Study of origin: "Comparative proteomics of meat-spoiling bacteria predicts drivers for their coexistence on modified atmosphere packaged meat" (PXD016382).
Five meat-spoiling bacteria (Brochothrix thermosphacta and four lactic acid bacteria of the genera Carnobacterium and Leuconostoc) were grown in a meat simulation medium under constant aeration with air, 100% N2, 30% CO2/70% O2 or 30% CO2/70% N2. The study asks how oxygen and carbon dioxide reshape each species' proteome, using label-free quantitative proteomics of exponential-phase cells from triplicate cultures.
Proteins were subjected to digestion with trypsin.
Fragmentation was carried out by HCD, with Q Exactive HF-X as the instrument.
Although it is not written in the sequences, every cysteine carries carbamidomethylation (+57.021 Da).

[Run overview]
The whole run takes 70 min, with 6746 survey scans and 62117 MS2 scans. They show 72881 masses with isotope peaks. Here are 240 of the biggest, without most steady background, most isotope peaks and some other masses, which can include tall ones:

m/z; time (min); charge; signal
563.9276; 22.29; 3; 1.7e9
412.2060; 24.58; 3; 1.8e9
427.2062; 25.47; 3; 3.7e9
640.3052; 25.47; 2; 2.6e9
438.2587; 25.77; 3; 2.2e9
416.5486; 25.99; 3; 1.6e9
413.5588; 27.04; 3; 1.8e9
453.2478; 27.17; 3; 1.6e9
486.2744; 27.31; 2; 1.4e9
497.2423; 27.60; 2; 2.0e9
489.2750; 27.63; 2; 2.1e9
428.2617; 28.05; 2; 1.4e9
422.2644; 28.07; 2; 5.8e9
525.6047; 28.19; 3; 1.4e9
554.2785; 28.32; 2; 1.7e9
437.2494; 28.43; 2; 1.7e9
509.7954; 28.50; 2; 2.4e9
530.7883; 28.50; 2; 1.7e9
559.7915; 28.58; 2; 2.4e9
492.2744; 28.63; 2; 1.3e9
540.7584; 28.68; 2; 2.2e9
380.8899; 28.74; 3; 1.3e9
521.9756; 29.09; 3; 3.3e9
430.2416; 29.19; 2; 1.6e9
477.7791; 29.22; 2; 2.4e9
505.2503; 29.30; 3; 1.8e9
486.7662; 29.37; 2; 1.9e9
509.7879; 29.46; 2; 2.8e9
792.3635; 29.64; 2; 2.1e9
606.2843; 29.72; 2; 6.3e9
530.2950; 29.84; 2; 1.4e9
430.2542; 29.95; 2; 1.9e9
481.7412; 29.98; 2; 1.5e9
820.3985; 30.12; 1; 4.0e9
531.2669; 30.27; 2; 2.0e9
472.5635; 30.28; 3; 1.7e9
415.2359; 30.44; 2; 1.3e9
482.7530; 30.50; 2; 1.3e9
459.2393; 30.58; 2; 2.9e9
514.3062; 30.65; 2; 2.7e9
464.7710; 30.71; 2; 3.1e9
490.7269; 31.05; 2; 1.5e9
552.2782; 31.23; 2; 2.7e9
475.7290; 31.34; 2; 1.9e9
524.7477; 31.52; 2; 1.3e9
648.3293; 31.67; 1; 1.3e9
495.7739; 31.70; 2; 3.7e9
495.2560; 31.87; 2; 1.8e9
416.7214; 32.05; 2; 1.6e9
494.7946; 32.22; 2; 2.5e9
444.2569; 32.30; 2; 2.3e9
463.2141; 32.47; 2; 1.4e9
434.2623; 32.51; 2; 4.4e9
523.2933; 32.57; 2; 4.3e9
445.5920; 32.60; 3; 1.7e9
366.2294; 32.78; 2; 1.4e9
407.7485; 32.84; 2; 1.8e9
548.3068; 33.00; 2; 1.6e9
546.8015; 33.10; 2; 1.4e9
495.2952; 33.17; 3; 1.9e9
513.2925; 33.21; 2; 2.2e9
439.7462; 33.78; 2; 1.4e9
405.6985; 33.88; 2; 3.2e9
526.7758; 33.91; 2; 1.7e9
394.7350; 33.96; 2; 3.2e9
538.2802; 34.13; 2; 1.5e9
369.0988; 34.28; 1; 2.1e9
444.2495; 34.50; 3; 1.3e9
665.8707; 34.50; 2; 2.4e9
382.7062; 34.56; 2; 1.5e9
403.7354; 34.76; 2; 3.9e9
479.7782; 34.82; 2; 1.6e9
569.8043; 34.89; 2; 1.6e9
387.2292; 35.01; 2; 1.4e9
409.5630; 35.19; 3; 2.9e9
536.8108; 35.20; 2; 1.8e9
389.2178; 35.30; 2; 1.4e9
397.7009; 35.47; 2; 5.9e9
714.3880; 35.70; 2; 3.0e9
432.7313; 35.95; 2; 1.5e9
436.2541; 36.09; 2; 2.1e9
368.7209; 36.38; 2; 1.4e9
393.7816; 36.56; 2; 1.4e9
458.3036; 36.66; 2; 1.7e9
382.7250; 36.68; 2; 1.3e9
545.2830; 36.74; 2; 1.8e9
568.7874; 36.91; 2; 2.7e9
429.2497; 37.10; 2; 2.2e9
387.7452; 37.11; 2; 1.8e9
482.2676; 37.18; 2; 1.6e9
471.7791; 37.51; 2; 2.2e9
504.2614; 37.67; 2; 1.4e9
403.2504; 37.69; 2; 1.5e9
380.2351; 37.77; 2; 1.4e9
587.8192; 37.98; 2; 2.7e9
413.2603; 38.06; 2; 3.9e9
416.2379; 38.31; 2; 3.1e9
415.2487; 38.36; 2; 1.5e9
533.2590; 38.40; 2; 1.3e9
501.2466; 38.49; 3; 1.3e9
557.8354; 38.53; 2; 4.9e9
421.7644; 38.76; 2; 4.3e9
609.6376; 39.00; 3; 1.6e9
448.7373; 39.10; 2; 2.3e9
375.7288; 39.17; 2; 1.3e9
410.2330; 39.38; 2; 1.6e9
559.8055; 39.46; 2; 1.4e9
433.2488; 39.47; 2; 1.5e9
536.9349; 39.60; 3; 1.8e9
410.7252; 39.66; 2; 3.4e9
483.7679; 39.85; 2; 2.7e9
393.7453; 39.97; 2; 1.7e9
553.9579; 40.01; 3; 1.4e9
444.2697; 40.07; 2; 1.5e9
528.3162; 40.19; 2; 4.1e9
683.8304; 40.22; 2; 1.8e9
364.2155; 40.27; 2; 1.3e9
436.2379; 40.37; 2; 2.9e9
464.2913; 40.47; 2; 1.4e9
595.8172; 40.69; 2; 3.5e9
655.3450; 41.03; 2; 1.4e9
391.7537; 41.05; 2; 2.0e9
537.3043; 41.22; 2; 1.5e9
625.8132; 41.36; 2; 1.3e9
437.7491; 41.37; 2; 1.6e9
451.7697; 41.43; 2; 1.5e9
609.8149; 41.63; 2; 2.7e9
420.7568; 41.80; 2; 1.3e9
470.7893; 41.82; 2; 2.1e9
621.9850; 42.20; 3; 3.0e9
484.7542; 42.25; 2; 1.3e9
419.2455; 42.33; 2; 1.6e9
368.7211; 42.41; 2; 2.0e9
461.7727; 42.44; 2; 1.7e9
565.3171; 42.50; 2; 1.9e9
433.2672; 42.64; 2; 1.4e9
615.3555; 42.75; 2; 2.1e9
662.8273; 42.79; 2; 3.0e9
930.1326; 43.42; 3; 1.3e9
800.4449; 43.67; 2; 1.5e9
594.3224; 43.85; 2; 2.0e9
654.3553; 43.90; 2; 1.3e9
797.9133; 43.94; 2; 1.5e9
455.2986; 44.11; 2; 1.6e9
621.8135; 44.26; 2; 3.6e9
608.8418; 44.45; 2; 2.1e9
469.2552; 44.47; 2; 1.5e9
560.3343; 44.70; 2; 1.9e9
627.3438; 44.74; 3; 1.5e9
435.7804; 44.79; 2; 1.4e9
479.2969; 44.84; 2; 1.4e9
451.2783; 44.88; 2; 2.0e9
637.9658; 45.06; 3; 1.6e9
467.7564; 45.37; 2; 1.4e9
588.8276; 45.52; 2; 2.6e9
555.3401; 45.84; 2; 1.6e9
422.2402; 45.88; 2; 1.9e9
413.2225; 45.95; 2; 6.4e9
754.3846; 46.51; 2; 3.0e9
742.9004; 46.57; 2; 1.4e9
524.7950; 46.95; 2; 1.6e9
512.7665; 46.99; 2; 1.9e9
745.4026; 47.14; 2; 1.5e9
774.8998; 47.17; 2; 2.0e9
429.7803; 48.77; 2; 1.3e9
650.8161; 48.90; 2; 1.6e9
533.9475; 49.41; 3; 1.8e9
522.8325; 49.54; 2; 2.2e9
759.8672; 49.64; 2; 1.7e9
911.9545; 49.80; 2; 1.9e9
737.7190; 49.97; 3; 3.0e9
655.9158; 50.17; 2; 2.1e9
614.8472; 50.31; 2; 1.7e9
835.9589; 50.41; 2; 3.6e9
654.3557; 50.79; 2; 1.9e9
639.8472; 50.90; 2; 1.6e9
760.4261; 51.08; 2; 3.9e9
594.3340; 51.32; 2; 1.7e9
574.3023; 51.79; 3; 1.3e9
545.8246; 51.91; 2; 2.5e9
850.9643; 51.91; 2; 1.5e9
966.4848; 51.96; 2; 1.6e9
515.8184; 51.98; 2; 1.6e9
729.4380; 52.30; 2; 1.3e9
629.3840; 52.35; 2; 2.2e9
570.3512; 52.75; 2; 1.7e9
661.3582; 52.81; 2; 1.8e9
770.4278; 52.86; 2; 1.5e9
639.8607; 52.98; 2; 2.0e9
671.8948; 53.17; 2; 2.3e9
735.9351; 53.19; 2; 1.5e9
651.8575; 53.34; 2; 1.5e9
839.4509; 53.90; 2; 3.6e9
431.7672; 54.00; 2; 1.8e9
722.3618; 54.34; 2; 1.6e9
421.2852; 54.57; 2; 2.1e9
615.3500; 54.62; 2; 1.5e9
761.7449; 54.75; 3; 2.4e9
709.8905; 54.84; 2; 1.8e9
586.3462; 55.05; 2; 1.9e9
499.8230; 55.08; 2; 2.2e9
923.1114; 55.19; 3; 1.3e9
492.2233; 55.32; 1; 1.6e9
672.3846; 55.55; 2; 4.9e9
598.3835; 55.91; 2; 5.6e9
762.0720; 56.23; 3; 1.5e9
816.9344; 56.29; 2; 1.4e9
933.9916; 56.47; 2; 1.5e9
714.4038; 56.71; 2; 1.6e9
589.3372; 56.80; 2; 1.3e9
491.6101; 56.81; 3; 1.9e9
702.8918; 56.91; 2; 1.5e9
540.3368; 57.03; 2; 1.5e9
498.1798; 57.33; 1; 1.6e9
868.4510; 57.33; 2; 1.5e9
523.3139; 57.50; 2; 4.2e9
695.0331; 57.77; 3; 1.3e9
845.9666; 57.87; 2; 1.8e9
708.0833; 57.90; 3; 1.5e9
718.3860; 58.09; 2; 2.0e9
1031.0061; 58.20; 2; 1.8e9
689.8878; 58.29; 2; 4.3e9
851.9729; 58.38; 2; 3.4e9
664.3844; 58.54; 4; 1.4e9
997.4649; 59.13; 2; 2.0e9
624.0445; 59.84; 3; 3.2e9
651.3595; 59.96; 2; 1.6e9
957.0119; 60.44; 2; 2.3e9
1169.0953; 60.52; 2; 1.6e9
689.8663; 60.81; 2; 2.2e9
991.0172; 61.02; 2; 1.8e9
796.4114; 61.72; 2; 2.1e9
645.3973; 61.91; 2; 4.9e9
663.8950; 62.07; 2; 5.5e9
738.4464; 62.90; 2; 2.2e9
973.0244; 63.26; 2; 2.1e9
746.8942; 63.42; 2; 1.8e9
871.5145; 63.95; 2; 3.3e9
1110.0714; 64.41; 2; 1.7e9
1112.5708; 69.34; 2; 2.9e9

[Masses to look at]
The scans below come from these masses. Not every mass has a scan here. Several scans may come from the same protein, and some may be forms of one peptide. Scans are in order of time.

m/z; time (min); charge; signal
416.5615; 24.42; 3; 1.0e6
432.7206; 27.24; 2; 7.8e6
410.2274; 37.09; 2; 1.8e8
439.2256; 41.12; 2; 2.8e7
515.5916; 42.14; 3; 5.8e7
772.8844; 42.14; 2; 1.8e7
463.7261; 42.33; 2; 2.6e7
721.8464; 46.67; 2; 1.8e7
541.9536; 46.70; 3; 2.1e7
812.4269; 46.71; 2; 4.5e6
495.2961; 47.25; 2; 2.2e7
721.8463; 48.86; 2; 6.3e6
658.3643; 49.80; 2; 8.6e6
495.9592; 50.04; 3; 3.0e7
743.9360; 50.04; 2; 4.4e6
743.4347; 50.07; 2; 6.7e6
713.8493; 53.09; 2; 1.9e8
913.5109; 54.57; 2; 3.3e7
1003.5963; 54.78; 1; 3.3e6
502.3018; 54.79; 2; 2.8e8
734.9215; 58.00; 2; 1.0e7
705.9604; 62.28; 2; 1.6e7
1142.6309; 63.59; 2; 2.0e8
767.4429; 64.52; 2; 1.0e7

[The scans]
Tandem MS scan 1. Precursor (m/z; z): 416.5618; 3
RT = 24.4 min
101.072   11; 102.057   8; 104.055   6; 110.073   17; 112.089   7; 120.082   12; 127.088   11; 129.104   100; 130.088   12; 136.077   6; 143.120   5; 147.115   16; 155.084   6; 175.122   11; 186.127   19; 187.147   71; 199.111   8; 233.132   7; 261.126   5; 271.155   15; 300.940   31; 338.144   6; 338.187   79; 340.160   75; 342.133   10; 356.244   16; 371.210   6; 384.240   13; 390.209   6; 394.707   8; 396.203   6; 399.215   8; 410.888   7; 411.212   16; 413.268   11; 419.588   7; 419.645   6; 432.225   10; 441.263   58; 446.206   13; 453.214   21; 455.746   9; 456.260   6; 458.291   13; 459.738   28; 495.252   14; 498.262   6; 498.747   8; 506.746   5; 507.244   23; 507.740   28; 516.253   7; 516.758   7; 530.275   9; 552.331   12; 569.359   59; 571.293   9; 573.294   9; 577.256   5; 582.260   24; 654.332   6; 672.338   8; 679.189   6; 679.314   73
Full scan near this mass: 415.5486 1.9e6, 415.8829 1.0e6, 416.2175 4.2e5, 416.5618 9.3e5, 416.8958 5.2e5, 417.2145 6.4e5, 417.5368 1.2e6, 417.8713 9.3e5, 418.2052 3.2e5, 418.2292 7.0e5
Match: RNIGKPEDYR (very strong, 99%)
Explained peaks: {"y1": 175.122, "y2": 338.187, "y3": 453.214, "y4": 582.260, "y5": 679.314, "y5++": 340.160, "b2": 271.155, "b3": 384.240, "b4": 441.263, "b5": 569.359, "b8++": 455.746, "b5-NH3": 552.331, "a3": 356.244, "a4": 413.268, "parent-NH3+++": 410.888, "int GK": 186.127, "int PED": 342.133, "imm E": 102.057, "imm R-NH3": 112.089, "imm Y": 136.077}
Probable second peptide in the scan: LRGEDTM(ox)EQR/3 at m/z 417.54, with y3 432.225, b4 456.260, b5 571.293, b6 672.338

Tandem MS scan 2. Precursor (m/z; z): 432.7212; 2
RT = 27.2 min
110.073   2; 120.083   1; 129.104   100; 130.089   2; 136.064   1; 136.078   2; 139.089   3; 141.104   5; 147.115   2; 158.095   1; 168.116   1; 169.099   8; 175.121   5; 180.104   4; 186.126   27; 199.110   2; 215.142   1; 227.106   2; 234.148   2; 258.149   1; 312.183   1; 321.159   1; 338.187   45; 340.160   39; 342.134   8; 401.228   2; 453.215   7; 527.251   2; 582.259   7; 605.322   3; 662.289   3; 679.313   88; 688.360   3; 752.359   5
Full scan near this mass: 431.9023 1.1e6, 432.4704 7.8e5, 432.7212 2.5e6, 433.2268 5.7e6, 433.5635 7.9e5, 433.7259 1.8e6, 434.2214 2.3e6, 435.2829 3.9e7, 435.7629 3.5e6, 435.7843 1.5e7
Against scan 1, this peptide measures about 383.24 Da lighter. Recurring here: scan 1's y1, y2, y3, y4, y5 and y5++. Shifted by that mass: that scan's b5 to 186.126 (b2 here).
Match: GKPEDYR (very strong, 99%)
Explained peaks: {"y1": 175.121, "y2": 338.187, "y3": 453.215, "y4": 582.259, "y5": 679.313, "y5++": 340.160, "b2": 186.126, "b5": 527.251, "y1-NH3": 158.095, "y2-NH3": 321.159, "y5-NH3": 662.289, "b2-H2O": 168.116, "b2-NH3": 169.099, "int PE-CO": 199.110, "int PE": 227.106, "int PED": 342.134, "imm Y": 136.078}

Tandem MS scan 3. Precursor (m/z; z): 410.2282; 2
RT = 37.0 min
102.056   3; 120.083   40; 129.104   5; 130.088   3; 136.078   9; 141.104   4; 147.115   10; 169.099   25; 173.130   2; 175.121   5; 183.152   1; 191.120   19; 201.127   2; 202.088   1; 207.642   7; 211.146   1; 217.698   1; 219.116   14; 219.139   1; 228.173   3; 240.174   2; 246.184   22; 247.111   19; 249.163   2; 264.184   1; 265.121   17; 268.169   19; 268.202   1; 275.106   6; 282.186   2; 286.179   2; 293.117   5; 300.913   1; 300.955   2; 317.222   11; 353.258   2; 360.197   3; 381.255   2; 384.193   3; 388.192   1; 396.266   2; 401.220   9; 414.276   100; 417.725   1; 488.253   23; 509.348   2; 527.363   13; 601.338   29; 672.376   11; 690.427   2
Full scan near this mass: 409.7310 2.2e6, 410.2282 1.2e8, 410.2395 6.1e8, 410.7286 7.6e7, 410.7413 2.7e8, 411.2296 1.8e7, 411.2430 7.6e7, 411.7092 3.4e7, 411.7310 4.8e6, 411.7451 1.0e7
Match: FAISPER (very strong, 99%)
Explained peaks: {"y1": 175.121, "y3": 401.220, "y4": 488.253, "y5": 601.338, "y6": 672.376, "b2": 219.116, "y3-NH3": 384.193, "a2": 191.120, "imm E": 102.056, "imm F": 120.083}
Probable second peptide in the scan: EYIPAVK/2 at m/z 410.24, with y1 147.115, y2 246.184, b2 293.117, y3 317.222, y4 414.276, y5 527.363, y6 690.427

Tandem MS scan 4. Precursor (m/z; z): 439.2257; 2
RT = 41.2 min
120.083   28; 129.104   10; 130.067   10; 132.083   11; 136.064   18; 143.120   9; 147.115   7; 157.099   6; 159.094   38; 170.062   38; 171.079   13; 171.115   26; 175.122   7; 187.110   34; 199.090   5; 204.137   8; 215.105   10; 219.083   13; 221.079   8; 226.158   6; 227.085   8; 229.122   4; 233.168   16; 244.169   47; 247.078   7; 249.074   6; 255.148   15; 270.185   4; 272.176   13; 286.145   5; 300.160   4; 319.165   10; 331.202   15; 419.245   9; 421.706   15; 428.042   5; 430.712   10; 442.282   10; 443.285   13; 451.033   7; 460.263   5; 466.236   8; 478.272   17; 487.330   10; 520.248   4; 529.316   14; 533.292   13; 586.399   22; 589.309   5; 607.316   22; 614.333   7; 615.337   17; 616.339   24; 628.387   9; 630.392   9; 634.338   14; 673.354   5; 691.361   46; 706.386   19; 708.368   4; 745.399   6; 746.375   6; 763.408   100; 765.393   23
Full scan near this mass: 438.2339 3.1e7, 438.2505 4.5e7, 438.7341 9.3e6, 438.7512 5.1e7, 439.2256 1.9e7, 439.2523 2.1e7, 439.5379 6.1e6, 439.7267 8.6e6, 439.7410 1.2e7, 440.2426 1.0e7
Match: WGTNFPR (very strong, 99%)
Explained peaks: {"y1": 175.122, "y2": 272.176, "y3": 419.245, "y4": 533.292, "y5": 634.338, "y6": 691.361, "y2-NH3": 255.148, "y6-H2O": 673.354, "parent-NH3++": 430.712, "imm F": 120.083, "imm W": 159.094}
Probable second peptide in the scan: IGVEFSPK/2 at m/z 438.75, with y1 147.115, b2 171.115, y2 244.169, b3 270.185, y3 331.202, y4 478.272, y5 607.316, y6 706.386, y7 763.408

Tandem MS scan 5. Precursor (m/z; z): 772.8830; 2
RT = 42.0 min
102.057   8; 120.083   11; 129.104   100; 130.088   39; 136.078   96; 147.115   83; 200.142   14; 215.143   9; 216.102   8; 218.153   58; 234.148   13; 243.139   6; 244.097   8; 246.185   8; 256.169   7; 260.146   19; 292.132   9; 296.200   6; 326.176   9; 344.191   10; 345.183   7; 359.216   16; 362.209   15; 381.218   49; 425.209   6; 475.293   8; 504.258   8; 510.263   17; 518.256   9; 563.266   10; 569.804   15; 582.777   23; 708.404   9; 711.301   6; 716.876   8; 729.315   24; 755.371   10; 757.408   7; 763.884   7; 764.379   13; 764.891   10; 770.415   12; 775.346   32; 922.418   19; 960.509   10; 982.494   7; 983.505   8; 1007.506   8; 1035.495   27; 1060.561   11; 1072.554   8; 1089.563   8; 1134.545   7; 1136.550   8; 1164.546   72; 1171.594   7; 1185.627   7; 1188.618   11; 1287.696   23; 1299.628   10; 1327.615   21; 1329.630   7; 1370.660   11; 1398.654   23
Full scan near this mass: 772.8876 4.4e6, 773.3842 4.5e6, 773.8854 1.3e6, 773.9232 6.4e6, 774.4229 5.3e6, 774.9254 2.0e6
Match: YQDRPDFIEYAK (very strong, 99%)
Explained peaks: {"y1": 147.115, "y2": 218.153, "y3": 381.218, "y4": 510.263, "y6": 770.415, "y8": 982.494, "y9++": 569.804, "b2": 292.132, "b4": 563.266, "b6": 775.346, "b7": 922.418, "b8": 1035.495, "b8++": 518.256, "b9": 1164.546, "b9++": 582.777, "b10": 1327.615, "b11": 1398.654, "y1-H2O": 129.104, "y1-NH3": 130.088, "y2-H2O": 200.142, "a8": 1007.506, "a9": 1136.550, "a11": 1370.660, "parent-H2O++": 763.884, "int IE-CO": 215.143, "int QD-CO": 216.102, "int IE": 243.139, "int QD": 244.097, "imm E": 102.057, "imm F": 120.083, "imm Y": 136.078, "y8 iso1": 983.505}

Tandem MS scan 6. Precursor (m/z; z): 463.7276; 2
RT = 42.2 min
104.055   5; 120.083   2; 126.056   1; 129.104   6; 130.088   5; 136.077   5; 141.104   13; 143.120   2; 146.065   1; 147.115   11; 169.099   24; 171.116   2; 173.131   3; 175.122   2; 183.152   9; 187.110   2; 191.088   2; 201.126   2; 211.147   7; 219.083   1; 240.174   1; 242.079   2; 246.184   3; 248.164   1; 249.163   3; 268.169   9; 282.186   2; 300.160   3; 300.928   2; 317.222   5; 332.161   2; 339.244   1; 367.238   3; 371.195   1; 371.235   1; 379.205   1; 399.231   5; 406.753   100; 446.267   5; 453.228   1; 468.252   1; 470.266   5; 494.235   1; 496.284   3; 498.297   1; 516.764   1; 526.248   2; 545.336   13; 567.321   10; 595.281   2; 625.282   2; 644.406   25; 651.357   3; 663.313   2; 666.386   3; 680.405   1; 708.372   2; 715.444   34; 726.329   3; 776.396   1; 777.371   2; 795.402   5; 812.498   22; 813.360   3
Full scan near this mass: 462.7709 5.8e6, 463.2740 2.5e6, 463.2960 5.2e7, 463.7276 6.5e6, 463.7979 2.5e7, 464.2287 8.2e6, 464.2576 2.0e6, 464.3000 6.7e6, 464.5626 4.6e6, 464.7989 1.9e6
Match: MSLTDMTK (strong, 90%)
Explained peaks: {"y1": 147.115, "y2": 248.164, "y3": 379.205, "y4": 494.235, "y5": 595.281, "y6": 708.372, "y7": 795.402, "b2": 219.083, "y1-H2O": 129.104, "y1-NH3": 130.088, "a2": 191.088, "imm M": 104.055}

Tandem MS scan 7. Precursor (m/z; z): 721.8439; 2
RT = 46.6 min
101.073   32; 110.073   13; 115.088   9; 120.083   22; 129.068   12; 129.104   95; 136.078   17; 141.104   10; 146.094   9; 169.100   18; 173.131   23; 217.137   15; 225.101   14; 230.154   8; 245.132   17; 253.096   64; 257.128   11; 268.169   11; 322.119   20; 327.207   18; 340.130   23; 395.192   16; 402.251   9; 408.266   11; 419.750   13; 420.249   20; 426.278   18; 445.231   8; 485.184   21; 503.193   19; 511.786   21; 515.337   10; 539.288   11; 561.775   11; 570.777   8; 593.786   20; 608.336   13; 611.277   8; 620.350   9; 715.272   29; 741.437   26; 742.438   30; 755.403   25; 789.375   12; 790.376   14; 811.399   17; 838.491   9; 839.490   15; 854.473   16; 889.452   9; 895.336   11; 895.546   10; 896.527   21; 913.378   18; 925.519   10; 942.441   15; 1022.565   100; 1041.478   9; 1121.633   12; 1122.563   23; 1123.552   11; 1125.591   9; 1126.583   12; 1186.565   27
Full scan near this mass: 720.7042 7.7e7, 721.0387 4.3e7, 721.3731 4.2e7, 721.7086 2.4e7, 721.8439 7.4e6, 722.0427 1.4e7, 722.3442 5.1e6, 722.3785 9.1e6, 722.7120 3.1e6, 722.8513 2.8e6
Match: AGQPFMSLTDM(ox)TK (very strong, 99%)
Explained peaks: {"y5": 611.277, "y7": 811.399, "y8": 942.441, "y10": 1186.565, "y10++": 593.786, "b2": 129.068, "b3": 257.128, "y1-H2O": 129.104, "y2-H2O": 230.154, "y10-CH4SO": 1122.563, "a2": 101.073, "imm F": 120.083}
Probable second peptide in the scan: DHSYPDPTKVPAVFTASTTK/3 at m/z 721.37, with b2 253.096, b3 340.130, b4 503.193, y6 608.336, y7 755.403, y8 854.473, b8 913.378, y10 1022.565, b9 1041.478, y11 1121.633

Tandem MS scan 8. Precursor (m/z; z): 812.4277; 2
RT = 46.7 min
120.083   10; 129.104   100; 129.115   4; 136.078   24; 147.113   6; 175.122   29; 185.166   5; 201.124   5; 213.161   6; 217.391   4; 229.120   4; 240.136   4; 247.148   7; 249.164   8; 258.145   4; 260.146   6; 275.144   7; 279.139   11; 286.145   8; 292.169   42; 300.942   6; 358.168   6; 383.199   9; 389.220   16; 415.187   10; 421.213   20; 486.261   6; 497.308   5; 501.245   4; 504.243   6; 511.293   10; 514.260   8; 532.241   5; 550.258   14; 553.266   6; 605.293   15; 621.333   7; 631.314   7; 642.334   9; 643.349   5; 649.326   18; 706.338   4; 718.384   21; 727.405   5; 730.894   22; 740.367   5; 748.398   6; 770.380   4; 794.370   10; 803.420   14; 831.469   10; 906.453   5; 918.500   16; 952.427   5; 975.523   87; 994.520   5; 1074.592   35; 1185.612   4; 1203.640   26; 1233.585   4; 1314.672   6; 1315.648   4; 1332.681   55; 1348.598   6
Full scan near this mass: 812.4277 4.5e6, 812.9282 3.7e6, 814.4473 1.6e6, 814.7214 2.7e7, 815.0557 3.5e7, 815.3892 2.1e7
Match: YKEEVGSLLTDVDR (very strong, 99%)
Explained peaks: {"y1": 175.122, "y3": 389.220, "y4": 504.243, "y5": 605.293, "y6": 718.384, "y7": 831.469, "y8": 918.500, "y9": 975.523, "y10": 1074.592, "y11": 1203.640, "y12": 1332.681, "y13++": 730.894, "b2": 292.169, "b3": 421.213, "b4": 550.258, "b5": 649.326, "y12-H2O": 1314.672, "y12-NH3": 1315.648, "b2-NH3": 275.144, "b4-H2O": 532.241, "b5-H2O": 631.314, "a5": 621.333, "parent-H2O++": 803.420, "int SL": 201.124, "int EV": 229.120, "int EVG": 286.145, "int EEV": 358.168, "int EEVG": 415.187, "int KEEV": 486.261, "imm R": 129.115, "imm Y": 136.078}

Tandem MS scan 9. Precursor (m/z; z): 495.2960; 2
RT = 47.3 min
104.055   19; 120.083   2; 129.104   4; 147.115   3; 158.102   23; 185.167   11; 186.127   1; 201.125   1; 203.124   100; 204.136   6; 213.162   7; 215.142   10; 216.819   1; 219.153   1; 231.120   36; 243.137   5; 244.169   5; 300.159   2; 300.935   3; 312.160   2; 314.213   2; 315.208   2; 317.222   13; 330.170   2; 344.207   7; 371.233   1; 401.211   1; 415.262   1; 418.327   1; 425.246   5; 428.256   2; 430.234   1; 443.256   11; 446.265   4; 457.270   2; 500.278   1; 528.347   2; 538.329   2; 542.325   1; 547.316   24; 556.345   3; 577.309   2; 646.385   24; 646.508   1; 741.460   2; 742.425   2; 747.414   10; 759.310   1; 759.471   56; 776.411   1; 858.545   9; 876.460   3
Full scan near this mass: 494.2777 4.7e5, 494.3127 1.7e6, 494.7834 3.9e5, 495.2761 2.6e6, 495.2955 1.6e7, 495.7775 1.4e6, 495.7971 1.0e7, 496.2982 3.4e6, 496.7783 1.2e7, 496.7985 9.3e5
Match: MVLEELKK (weak, 50%)
Explained peaks: {"y1": 147.115, "y5": 646.385, "y6": 759.471, "y7": 858.545, "b2": 231.120, "b3": 344.207, "y1-H2O": 129.104, "y6-H2O": 741.460, "y6-H2O++": 371.233, "a2": 203.124, "int VL-CO": 185.167, "int VL": 213.162, "int EELK": 500.278, "imm M": 104.055}
Probable second peptide in the scan: LEGLFDAPK/2 at m/z 495.28, with b2 243.137, y2 244.169, b3 300.159, y3 315.208, y4 430.234, y5 577.309, y7 747.414, y8 876.460

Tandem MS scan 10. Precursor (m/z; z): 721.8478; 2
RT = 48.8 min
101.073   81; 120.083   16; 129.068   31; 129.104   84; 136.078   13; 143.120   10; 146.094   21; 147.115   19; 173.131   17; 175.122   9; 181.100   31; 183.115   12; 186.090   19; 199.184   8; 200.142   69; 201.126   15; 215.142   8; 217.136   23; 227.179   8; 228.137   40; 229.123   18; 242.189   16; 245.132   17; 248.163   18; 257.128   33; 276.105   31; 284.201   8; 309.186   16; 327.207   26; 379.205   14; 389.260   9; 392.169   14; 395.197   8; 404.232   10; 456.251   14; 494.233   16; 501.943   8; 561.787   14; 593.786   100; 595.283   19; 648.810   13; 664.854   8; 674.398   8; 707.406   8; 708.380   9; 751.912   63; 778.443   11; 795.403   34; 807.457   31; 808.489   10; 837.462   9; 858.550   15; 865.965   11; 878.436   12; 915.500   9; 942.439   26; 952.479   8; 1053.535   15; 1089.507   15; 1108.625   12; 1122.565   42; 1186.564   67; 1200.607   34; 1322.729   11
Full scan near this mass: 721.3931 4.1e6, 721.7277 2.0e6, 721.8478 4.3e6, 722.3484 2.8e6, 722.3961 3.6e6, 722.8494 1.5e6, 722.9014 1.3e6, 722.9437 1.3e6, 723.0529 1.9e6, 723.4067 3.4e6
The same precursor as scan 7, but 2 min later. A modification may sit on another residue here, which would move the fragments between the two sites. The peaks in common include scan 7's b2, b3, y8, y10 and y10++.
Match: AGQPFM(ox)SLTDMTK (very strong, 99%)
Explained peaks: {"y1": 147.115, "y2": 248.163, "y3": 379.205, "y4": 494.233, "y5": 595.283, "y7": 795.403, "y8": 942.439, "y9": 1089.507, "y10": 1186.564, "y10++": 593.786, "b2": 129.068, "b3": 257.128, "y1-H2O": 129.104, "y8-CH4SO": 878.436, "y10-CH4SO": 1122.565, "y10-CH4SO++": 561.787, "y11-H2O++": 648.810, "a2": 101.073, "int PFM(ox)": 392.169, "imm F": 120.083}

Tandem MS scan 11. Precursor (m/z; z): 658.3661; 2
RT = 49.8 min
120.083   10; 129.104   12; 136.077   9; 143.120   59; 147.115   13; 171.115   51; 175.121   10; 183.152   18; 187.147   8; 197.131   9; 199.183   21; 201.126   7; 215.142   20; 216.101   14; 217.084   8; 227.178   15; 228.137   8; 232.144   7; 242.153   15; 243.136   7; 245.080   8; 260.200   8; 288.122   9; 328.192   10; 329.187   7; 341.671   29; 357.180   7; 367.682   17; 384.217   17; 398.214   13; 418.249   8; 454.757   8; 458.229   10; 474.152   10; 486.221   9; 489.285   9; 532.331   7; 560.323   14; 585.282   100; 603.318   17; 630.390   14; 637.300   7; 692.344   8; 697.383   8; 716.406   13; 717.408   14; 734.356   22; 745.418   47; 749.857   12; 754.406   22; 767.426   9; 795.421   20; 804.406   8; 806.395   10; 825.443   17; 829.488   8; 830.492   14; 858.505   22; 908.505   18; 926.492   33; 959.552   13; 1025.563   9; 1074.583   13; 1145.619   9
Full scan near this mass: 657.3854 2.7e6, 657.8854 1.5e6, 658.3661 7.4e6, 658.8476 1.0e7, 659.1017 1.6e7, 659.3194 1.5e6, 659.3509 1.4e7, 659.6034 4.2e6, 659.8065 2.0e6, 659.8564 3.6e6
Match: GLADTIN(deam)GAEIIK (very strong, 99%)
Explained peaks: {"y1": 147.115, "y2": 260.200, "y6": 630.390, "y7": 745.418, "y8": 858.505, "y9": 959.552, "y10": 1074.583, "y11": 1145.619, "b2": 171.115, "b3": 242.153, "b4": 357.180, "b5": 458.229, "y1-H2O": 129.104, "a2": 143.120, "a4": 329.187, "int ADT": 288.122}

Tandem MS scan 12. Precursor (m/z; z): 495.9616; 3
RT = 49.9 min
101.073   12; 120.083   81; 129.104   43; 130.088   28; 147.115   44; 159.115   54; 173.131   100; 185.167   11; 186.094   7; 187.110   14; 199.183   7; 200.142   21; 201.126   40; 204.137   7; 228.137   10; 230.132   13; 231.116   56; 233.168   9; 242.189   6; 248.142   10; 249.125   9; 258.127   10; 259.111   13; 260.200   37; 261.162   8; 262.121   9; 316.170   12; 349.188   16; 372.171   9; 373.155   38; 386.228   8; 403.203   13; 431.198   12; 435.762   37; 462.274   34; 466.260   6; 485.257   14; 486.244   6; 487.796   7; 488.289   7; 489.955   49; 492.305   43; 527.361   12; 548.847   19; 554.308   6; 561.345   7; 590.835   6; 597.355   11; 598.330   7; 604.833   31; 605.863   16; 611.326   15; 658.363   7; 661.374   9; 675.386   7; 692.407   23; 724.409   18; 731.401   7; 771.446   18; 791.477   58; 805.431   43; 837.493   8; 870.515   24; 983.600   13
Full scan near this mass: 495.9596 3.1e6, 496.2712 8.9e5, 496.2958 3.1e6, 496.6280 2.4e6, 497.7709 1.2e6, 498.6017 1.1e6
Match: QFNLLVERPELK (very strong, 99%)
Explained peaks: {"y1": 147.115, "y2": 260.200, "y6": 771.446, "y6++": 386.228, "y7": 870.515, "y7++": 435.762, "y8": 983.600, "y8++": 492.305, "y9++": 548.847, "y1-H2O": 129.104, "y1-NH3": 130.088, "y2-H2O": 242.189, "y10-NH3++": 597.355, "b2-H2O": 258.127, "b2-NH3": 259.111, "b3-H2O": 372.171, "b3-NH3": 373.155, "b4-H2O": 485.257, "b4-NH3": 486.244, "b10-H2O++": 604.833, "b11-H2O++": 661.374, "a1": 101.073, "a2": 248.142, "parent-H2O+++": 489.955, "int NL-CO": 200.142, "int NL": 228.137, "int FN": 262.121, "imm F": 120.083}

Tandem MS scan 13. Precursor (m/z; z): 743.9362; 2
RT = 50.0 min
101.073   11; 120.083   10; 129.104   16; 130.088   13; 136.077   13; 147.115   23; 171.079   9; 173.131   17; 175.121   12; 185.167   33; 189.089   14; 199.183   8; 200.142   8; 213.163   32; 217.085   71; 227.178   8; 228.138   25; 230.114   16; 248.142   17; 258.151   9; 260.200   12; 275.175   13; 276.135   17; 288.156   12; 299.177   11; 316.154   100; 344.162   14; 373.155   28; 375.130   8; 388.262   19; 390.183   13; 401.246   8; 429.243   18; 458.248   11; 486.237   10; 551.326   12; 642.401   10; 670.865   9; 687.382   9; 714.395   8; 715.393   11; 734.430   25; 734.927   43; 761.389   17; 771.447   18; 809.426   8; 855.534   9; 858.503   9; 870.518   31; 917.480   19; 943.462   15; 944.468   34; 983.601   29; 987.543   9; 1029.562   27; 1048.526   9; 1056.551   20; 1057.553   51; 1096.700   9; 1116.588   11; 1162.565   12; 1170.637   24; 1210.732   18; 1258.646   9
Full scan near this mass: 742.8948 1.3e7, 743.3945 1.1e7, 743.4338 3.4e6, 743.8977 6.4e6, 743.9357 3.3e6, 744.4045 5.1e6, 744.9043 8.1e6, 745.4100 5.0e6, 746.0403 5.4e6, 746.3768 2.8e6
Match: QFNLLVERPELK picked at isotope +1 (very strong, 99%)
Explained peaks: {"y1": 147.115, "y2": 260.200, "y5": 642.401, "y6": 771.447, "y7": 870.518, "y8": 983.601, "y10": 1210.732, "b2": 276.135, "b3": 390.183, "y1-H2O": 129.104, "y1-NH3": 130.088, "b3-NH3": 373.155, "b4-NH3": 486.237, "a1": 101.073, "a2": 248.142, "parent-H2O++": 734.430, "parent-NH3++": 734.927, "imm F": 120.083}

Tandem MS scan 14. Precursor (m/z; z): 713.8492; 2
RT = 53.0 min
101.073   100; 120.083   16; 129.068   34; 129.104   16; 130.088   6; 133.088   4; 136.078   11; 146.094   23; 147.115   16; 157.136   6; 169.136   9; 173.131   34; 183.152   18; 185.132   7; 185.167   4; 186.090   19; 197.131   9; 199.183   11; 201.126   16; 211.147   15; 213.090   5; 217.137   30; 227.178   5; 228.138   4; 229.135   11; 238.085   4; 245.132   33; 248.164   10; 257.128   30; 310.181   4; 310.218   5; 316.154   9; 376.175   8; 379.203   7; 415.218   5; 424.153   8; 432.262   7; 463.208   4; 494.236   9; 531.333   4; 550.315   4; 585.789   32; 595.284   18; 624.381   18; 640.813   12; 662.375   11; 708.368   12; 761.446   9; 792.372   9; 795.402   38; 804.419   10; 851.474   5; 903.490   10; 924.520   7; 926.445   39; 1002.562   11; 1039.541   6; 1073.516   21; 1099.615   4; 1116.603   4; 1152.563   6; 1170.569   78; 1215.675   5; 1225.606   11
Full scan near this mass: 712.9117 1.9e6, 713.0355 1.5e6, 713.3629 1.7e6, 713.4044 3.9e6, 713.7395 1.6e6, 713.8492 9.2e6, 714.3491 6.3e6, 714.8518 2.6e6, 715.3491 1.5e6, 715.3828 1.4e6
Compared with scan 7, this peptide measures about 15.99 Da lighter. Shared peaks include that scan's b2 and b3. Shifted by that mass, divided by the ion's charge: scan 7's y5 to 595.284, y7 to 795.402, y8 to 926.445, y10 to 1170.569, y10++ to 585.789.
Match: AGQPFMSLTDMTK (very strong, 99%)
Explained peaks: {"y1": 147.115, "y2": 248.164, "y3": 379.203, "y4": 494.236, "y5": 595.284, "y6": 708.368, "y7": 795.402, "y8": 926.445, "y9": 1073.516, "y10": 1170.569, "y10++": 585.789, "b2": 129.068, "b3": 257.128, "y1-H2O": 129.104, "y1-NH3": 130.088, "y10-H2O": 1152.563, "y11-H2O++": 640.813, "a2": 101.073, "a3": 229.135, "int GQ": 186.090, "int PF-CO": 217.137, "int PF": 245.132, "int PFM": 376.175, "int PFMS": 463.208, "imm F": 120.083}
Probable second peptide in the scan: SIDADYVMVTVGR/2 at m/z 713.36, with b2 201.126, b3 316.154, y4 432.262, y5 531.333, y6 662.375, y7 761.446, y9 1039.541, y11 1225.606

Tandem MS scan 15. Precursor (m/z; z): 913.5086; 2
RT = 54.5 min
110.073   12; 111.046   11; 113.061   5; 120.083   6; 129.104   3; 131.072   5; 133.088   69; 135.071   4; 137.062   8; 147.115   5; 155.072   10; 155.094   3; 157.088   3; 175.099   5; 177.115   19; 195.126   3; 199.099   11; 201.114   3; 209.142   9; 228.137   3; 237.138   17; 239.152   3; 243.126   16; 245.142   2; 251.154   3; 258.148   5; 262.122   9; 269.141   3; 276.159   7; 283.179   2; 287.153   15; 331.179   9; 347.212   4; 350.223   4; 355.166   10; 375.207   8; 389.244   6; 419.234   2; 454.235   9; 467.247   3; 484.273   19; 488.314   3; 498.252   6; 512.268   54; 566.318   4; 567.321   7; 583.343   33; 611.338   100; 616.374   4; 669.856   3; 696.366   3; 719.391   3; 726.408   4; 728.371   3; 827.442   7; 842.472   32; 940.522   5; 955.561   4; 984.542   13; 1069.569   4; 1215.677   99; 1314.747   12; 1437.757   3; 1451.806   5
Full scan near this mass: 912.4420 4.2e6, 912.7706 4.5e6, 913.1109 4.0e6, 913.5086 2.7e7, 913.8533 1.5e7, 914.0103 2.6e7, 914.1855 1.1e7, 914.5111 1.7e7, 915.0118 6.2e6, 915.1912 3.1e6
Match: GGFIHVPYIPEQVIEK (very strong, 99%)
Explained peaks: {"y1": 147.115, "y2": 276.159, "y3": 389.244, "y4": 488.314, "y5": 616.374, "y7": 842.472, "y8": 955.561, "y10": 1215.677, "y11": 1314.747, "y12": 1451.806, "y12++": 726.408, "b3": 262.122, "b4": 375.207, "b5": 512.268, "b6": 611.338, "b9": 984.542, "b12++": 669.856, "b13++": 719.391, "y1-H2O": 129.104, "y2-H2O": 258.148, "a4": 347.212, "a5": 484.273, "a6": 583.343, "int HV-CO": 209.142, "int QV": 228.137, "int HV": 237.138, "int IH": 251.154, "int IHV": 350.223, "int PEQ": 355.166, "int PEQV": 454.235, "int PEQVI": 567.321, "int PEQVIE": 696.366, "int PYIPEQ": 728.371, "imm H": 110.073, "imm F": 120.083}

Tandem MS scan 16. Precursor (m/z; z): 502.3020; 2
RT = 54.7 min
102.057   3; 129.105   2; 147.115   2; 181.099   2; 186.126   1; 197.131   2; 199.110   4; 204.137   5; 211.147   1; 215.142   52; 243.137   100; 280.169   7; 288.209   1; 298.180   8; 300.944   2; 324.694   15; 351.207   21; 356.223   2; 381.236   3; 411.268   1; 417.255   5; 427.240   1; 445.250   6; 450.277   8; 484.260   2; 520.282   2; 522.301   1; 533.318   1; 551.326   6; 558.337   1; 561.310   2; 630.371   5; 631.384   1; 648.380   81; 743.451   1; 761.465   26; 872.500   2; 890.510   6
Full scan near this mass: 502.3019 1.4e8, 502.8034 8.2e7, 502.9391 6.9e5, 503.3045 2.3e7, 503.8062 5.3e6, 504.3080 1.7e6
Match: LEIPTVFGK (very strong, 99%)
Explained peaks: {"y1": 147.115, "y2": 204.137, "y3": 351.207, "y4": 450.277, "y5": 551.326, "y6": 648.380, "y6++": 324.694, "y7": 761.465, "y7++": 381.236, "y8": 890.510, "b2": 243.137, "b3": 356.223, "y1-H2O": 129.105, "y2-H2O": 186.126, "y5-H2O": 533.318, "y6-H2O": 630.371, "y7-H2O": 743.451, "y8-H2O": 872.500, "a2": 215.142, "int PT-H2O": 181.099, "int PT": 199.110, "int IP": 211.147, "int PTV-H2O": 280.169, "int PTV": 298.180, "int IPTV": 411.268, "int PTVF": 445.250, "imm E": 102.057}

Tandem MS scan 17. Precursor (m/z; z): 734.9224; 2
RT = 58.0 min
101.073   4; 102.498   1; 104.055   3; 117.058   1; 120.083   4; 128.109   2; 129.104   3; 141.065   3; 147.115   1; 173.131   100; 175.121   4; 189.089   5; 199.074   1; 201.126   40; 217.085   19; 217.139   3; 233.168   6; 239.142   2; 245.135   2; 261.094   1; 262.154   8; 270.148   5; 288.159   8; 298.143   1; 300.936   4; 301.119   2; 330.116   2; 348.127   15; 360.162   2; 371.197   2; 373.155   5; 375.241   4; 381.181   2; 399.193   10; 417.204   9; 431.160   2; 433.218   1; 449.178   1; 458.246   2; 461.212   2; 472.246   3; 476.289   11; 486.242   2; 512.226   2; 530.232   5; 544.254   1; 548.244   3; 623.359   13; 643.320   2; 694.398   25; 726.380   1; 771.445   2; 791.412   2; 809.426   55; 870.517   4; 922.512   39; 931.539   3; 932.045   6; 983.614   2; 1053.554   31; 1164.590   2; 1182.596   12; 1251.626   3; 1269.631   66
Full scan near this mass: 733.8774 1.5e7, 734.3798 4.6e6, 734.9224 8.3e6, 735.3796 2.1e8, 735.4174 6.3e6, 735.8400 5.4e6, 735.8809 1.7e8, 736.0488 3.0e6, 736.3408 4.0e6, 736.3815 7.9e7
Relative to scan 12, the neutral mass is about 17.03 Da lighter. Recurring here: that scan's y1, y6 and y7.
Match: (pyro)-QFNLLVERPELK (strong, 90%)
Explained peaks: {"y1": 147.115, "y6": 771.445, "y7": 870.517, "b3": 373.155, "b4": 486.242, "y1-H2O": 129.104, "b7-H2O": 809.426, "a4": 458.246, "imm Q": 101.073, "imm F": 120.083}
Probable second peptide in the scan: TVSEMIDAFTISR/2 at m/z 735.38, with y1 175.121, b2 201.126, y2 262.154, b3 288.159, y3 375.241, b4 417.204, y4 476.289, b5 548.244, y5 623.359, y6 694.398, y8 922.512, y9 1053.554, y10 1182.596, y11 1269.631

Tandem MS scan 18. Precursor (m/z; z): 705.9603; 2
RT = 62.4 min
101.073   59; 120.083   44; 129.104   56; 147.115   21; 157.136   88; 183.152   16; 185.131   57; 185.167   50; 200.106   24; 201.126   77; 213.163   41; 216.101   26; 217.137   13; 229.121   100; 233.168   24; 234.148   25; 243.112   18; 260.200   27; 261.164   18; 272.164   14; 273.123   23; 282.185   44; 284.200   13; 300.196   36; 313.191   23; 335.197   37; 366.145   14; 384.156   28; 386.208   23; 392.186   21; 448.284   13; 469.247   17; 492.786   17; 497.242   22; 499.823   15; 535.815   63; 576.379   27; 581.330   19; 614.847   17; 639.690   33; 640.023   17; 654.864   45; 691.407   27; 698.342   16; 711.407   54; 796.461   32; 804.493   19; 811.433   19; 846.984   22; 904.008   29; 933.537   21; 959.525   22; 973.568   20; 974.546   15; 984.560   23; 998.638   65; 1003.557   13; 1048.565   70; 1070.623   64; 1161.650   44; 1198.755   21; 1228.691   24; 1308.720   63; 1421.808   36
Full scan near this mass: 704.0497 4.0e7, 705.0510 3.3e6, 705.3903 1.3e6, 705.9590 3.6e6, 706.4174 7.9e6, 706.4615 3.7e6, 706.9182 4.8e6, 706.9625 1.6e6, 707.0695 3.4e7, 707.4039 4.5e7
Match: IVSLPILLVNTTK (moderate, 70%)
Explained peaks: {"y1": 147.115, "y9": 998.638, "y9++": 499.823, "y11": 1198.755, "b2": 213.163, "b3": 300.196, "y1-H2O": 129.104, "b3-H2O": 282.185, "a2": 185.167}

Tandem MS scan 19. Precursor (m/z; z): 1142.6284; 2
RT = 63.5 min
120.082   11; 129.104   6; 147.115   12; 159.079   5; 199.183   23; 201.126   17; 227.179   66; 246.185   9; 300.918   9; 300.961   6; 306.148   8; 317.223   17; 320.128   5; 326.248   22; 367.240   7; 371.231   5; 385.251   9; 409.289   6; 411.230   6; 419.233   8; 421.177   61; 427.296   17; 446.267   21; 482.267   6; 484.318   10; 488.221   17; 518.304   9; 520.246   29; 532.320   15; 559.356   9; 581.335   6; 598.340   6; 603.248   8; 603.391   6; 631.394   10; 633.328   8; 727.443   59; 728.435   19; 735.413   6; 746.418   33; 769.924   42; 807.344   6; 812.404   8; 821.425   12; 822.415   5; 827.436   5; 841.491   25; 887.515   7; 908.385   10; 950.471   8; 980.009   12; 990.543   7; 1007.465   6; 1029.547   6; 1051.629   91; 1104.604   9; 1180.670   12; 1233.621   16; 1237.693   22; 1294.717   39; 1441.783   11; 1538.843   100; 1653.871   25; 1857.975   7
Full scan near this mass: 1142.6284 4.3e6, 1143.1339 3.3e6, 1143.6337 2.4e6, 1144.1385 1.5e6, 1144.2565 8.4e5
Match: ILVTGFDPFGGEPINPALEAVK (very strong, 99%)
Explained peaks: {"y1": 147.115, "y2": 246.185, "y3": 317.223, "y4": 446.267, "y5": 559.356, "y7": 727.443, "y8": 841.491, "y10": 1051.629, "y11": 1180.670, "y12": 1237.693, "y13": 1294.717, "y14": 1441.783, "y15": 1538.843, "y15++": 769.924, "y16": 1653.871, "y16++": 827.436, "y18": 1857.975, "y19++": 980.009, "y20++": 1029.547, "b2": 227.179, "b3": 326.248, "b4": 427.296, "b5": 484.318, "b6": 631.394, "b7": 746.418, "b9": 990.543, "b12": 1233.621, "y1-H2O": 129.104, "b4-H2O": 409.289, "a2": 199.183, "a6": 603.391, "int TG": 159.079, "int VT": 201.126, "int TGF": 306.148, "int GFD": 320.128, "int LVTG": 371.231, "int PALE": 411.230, "int TGFD": 421.177, "int PALEA": 482.267, "int PFGGE": 488.221, "int PALEAV": 581.335, "imm F": 120.082}

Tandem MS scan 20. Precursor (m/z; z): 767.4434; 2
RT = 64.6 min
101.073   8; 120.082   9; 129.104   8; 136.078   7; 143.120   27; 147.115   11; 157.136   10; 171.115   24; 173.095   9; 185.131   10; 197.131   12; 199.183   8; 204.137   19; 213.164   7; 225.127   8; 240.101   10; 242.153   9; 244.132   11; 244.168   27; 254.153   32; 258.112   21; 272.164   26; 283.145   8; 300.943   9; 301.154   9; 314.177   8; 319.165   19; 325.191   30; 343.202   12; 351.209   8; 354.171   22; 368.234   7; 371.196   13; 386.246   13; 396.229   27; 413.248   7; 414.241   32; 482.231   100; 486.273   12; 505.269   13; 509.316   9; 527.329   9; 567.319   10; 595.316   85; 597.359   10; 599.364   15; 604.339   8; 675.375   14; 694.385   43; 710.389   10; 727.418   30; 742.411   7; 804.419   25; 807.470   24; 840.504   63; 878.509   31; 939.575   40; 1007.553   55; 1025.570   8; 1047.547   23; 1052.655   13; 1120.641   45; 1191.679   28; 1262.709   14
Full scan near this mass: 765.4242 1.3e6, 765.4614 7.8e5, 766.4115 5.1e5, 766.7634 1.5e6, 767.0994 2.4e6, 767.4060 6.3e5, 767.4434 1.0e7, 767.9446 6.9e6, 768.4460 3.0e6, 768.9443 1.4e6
Match: GLTAAIEAIVLYDGK (very strong, 99%)
Explained peaks: {"y1": 147.115, "y2": 204.137, "y3": 319.165, "y4": 482.231, "y5": 595.316, "y6": 694.385, "y7": 807.470, "y8": 878.509, "y9": 1007.553, "y10": 1120.641, "y11": 1191.679, "y12": 1262.709, "b2": 171.115, "b3": 272.164, "b4": 343.202, "b5": 414.241, "b6": 527.329, "b11": 1052.655, "y1-H2O": 129.104, "y3-H2O": 301.154, "b3-H2O": 254.153, "b4-H2O": 325.191, "b5-H2O": 396.229, "b6-H2O": 509.316, "a2": 143.120, "a3": 244.168, "a5": 386.246, "int TA": 173.095, "int IV": 213.164, "int TAA": 244.132, "int AIE": 314.177, "int EAIV": 413.248, "imm Y": 136.078}
Probable second peptide in the scan: LASEELVSPVLIGSVEAVSEAAK/3 at m/z 766.76, with b2 185.131, y5 505.269, y6 604.339, y7 675.375, b7 742.411, y8 804.419, b10 1025.570, y11 1047.547

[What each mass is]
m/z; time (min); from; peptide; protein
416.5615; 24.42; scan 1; RNIGKPEDYR; Steroid 5-alpha reductase (A0A2R8A3M1)
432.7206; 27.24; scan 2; GKPEDYR; Steroid 5-alpha reductase (A0A2R8A3M1)
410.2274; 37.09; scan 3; FAISPER; pcp
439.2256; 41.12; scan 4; WGTNFPR; Steroid 5-alpha reductase (A0A2R8A3M1)
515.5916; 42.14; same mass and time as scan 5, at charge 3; YQDRPDFIEYAK; Steroid 5-alpha reductase (A0A2R8A3M1)
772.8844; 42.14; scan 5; YQDRPDFIEYAK; Steroid 5-alpha reductase (A0A2R8A3M1)
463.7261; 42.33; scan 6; MSLTDMTK; pcp
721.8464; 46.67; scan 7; AGQPFMSLTDM(ox)TK; pcp
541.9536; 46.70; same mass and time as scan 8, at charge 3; YKEEVGSLLTDVDR; AI-2E family transporter (A0A7Z8G6I8)
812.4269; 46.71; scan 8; YKEEVGSLLTDVDR; AI-2E family transporter (A0A7Z8G6I8)
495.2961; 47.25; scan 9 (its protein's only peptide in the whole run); MVLEELKK (uncertain); NAD(+)--protein-arginine ADP-ribosyltransferase (A0AAW8RD59), if the peptide is right (rests on one peptide)
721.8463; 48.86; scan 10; AGQPFM(ox)SLTDMTK; pcp
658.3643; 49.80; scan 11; GLADTIN(deam)GAEIIK; pcp
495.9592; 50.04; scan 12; QFNLLVERPELK; AI-2E family transporter (A0A7Z8G6I8)
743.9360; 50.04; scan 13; QFNLLVERPELK picked at isotope +1; AI-2E family transporter (A0A7Z8G6I8)
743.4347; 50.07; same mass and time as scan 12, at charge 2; QFNLLVERPELK; AI-2E family transporter (A0A7Z8G6I8)
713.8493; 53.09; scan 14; AGQPFMSLTDMTK; pcp
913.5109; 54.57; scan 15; GGFIHVPYIPEQVIEK; pcp
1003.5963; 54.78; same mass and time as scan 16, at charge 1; LEIPTVFGK; pcp
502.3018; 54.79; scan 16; LEIPTVFGK; pcp
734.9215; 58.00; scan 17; (pyro)-QFNLLVERPELK; AI-2E family transporter (A0A7Z8G6I8)
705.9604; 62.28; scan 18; IVSLPILLVNTTK (uncertain); Steroid 5-alpha reductase (A0A2R8A3M1), if the peptide is right
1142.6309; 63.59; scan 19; ILVTGFDPFGGEPINPALEAVK; pcp
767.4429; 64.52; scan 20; GLTAAIEAIVLYDGK; pcp

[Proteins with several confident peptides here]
- Scans 1, 2, 4 and 5: 4 peptides of Steroid 5-alpha reductase (CKN69_04635, A0A2R8A3M1). These scans cover residues 79-88, 96-102 and 234-245 of its 258 residues. Scan 18 may belong here too.
- Scans 3, 6, 7, 10, 11, 14, 15, 16, 19 and 20: 8 peptides of Pyrrolidone-carboxylate peptidase (pcp, A0A7Z8G6B4). These scans cover residues 3-46, 73-79 and 161-204 of its 215 residues.
- Scans 8, 12, 13 and 17: 2 peptides of AI-2E family transporter (CKN69_04420, A0A7Z8G6I8). These scans cover residues 119-130 and 203-216 of its 372 residues.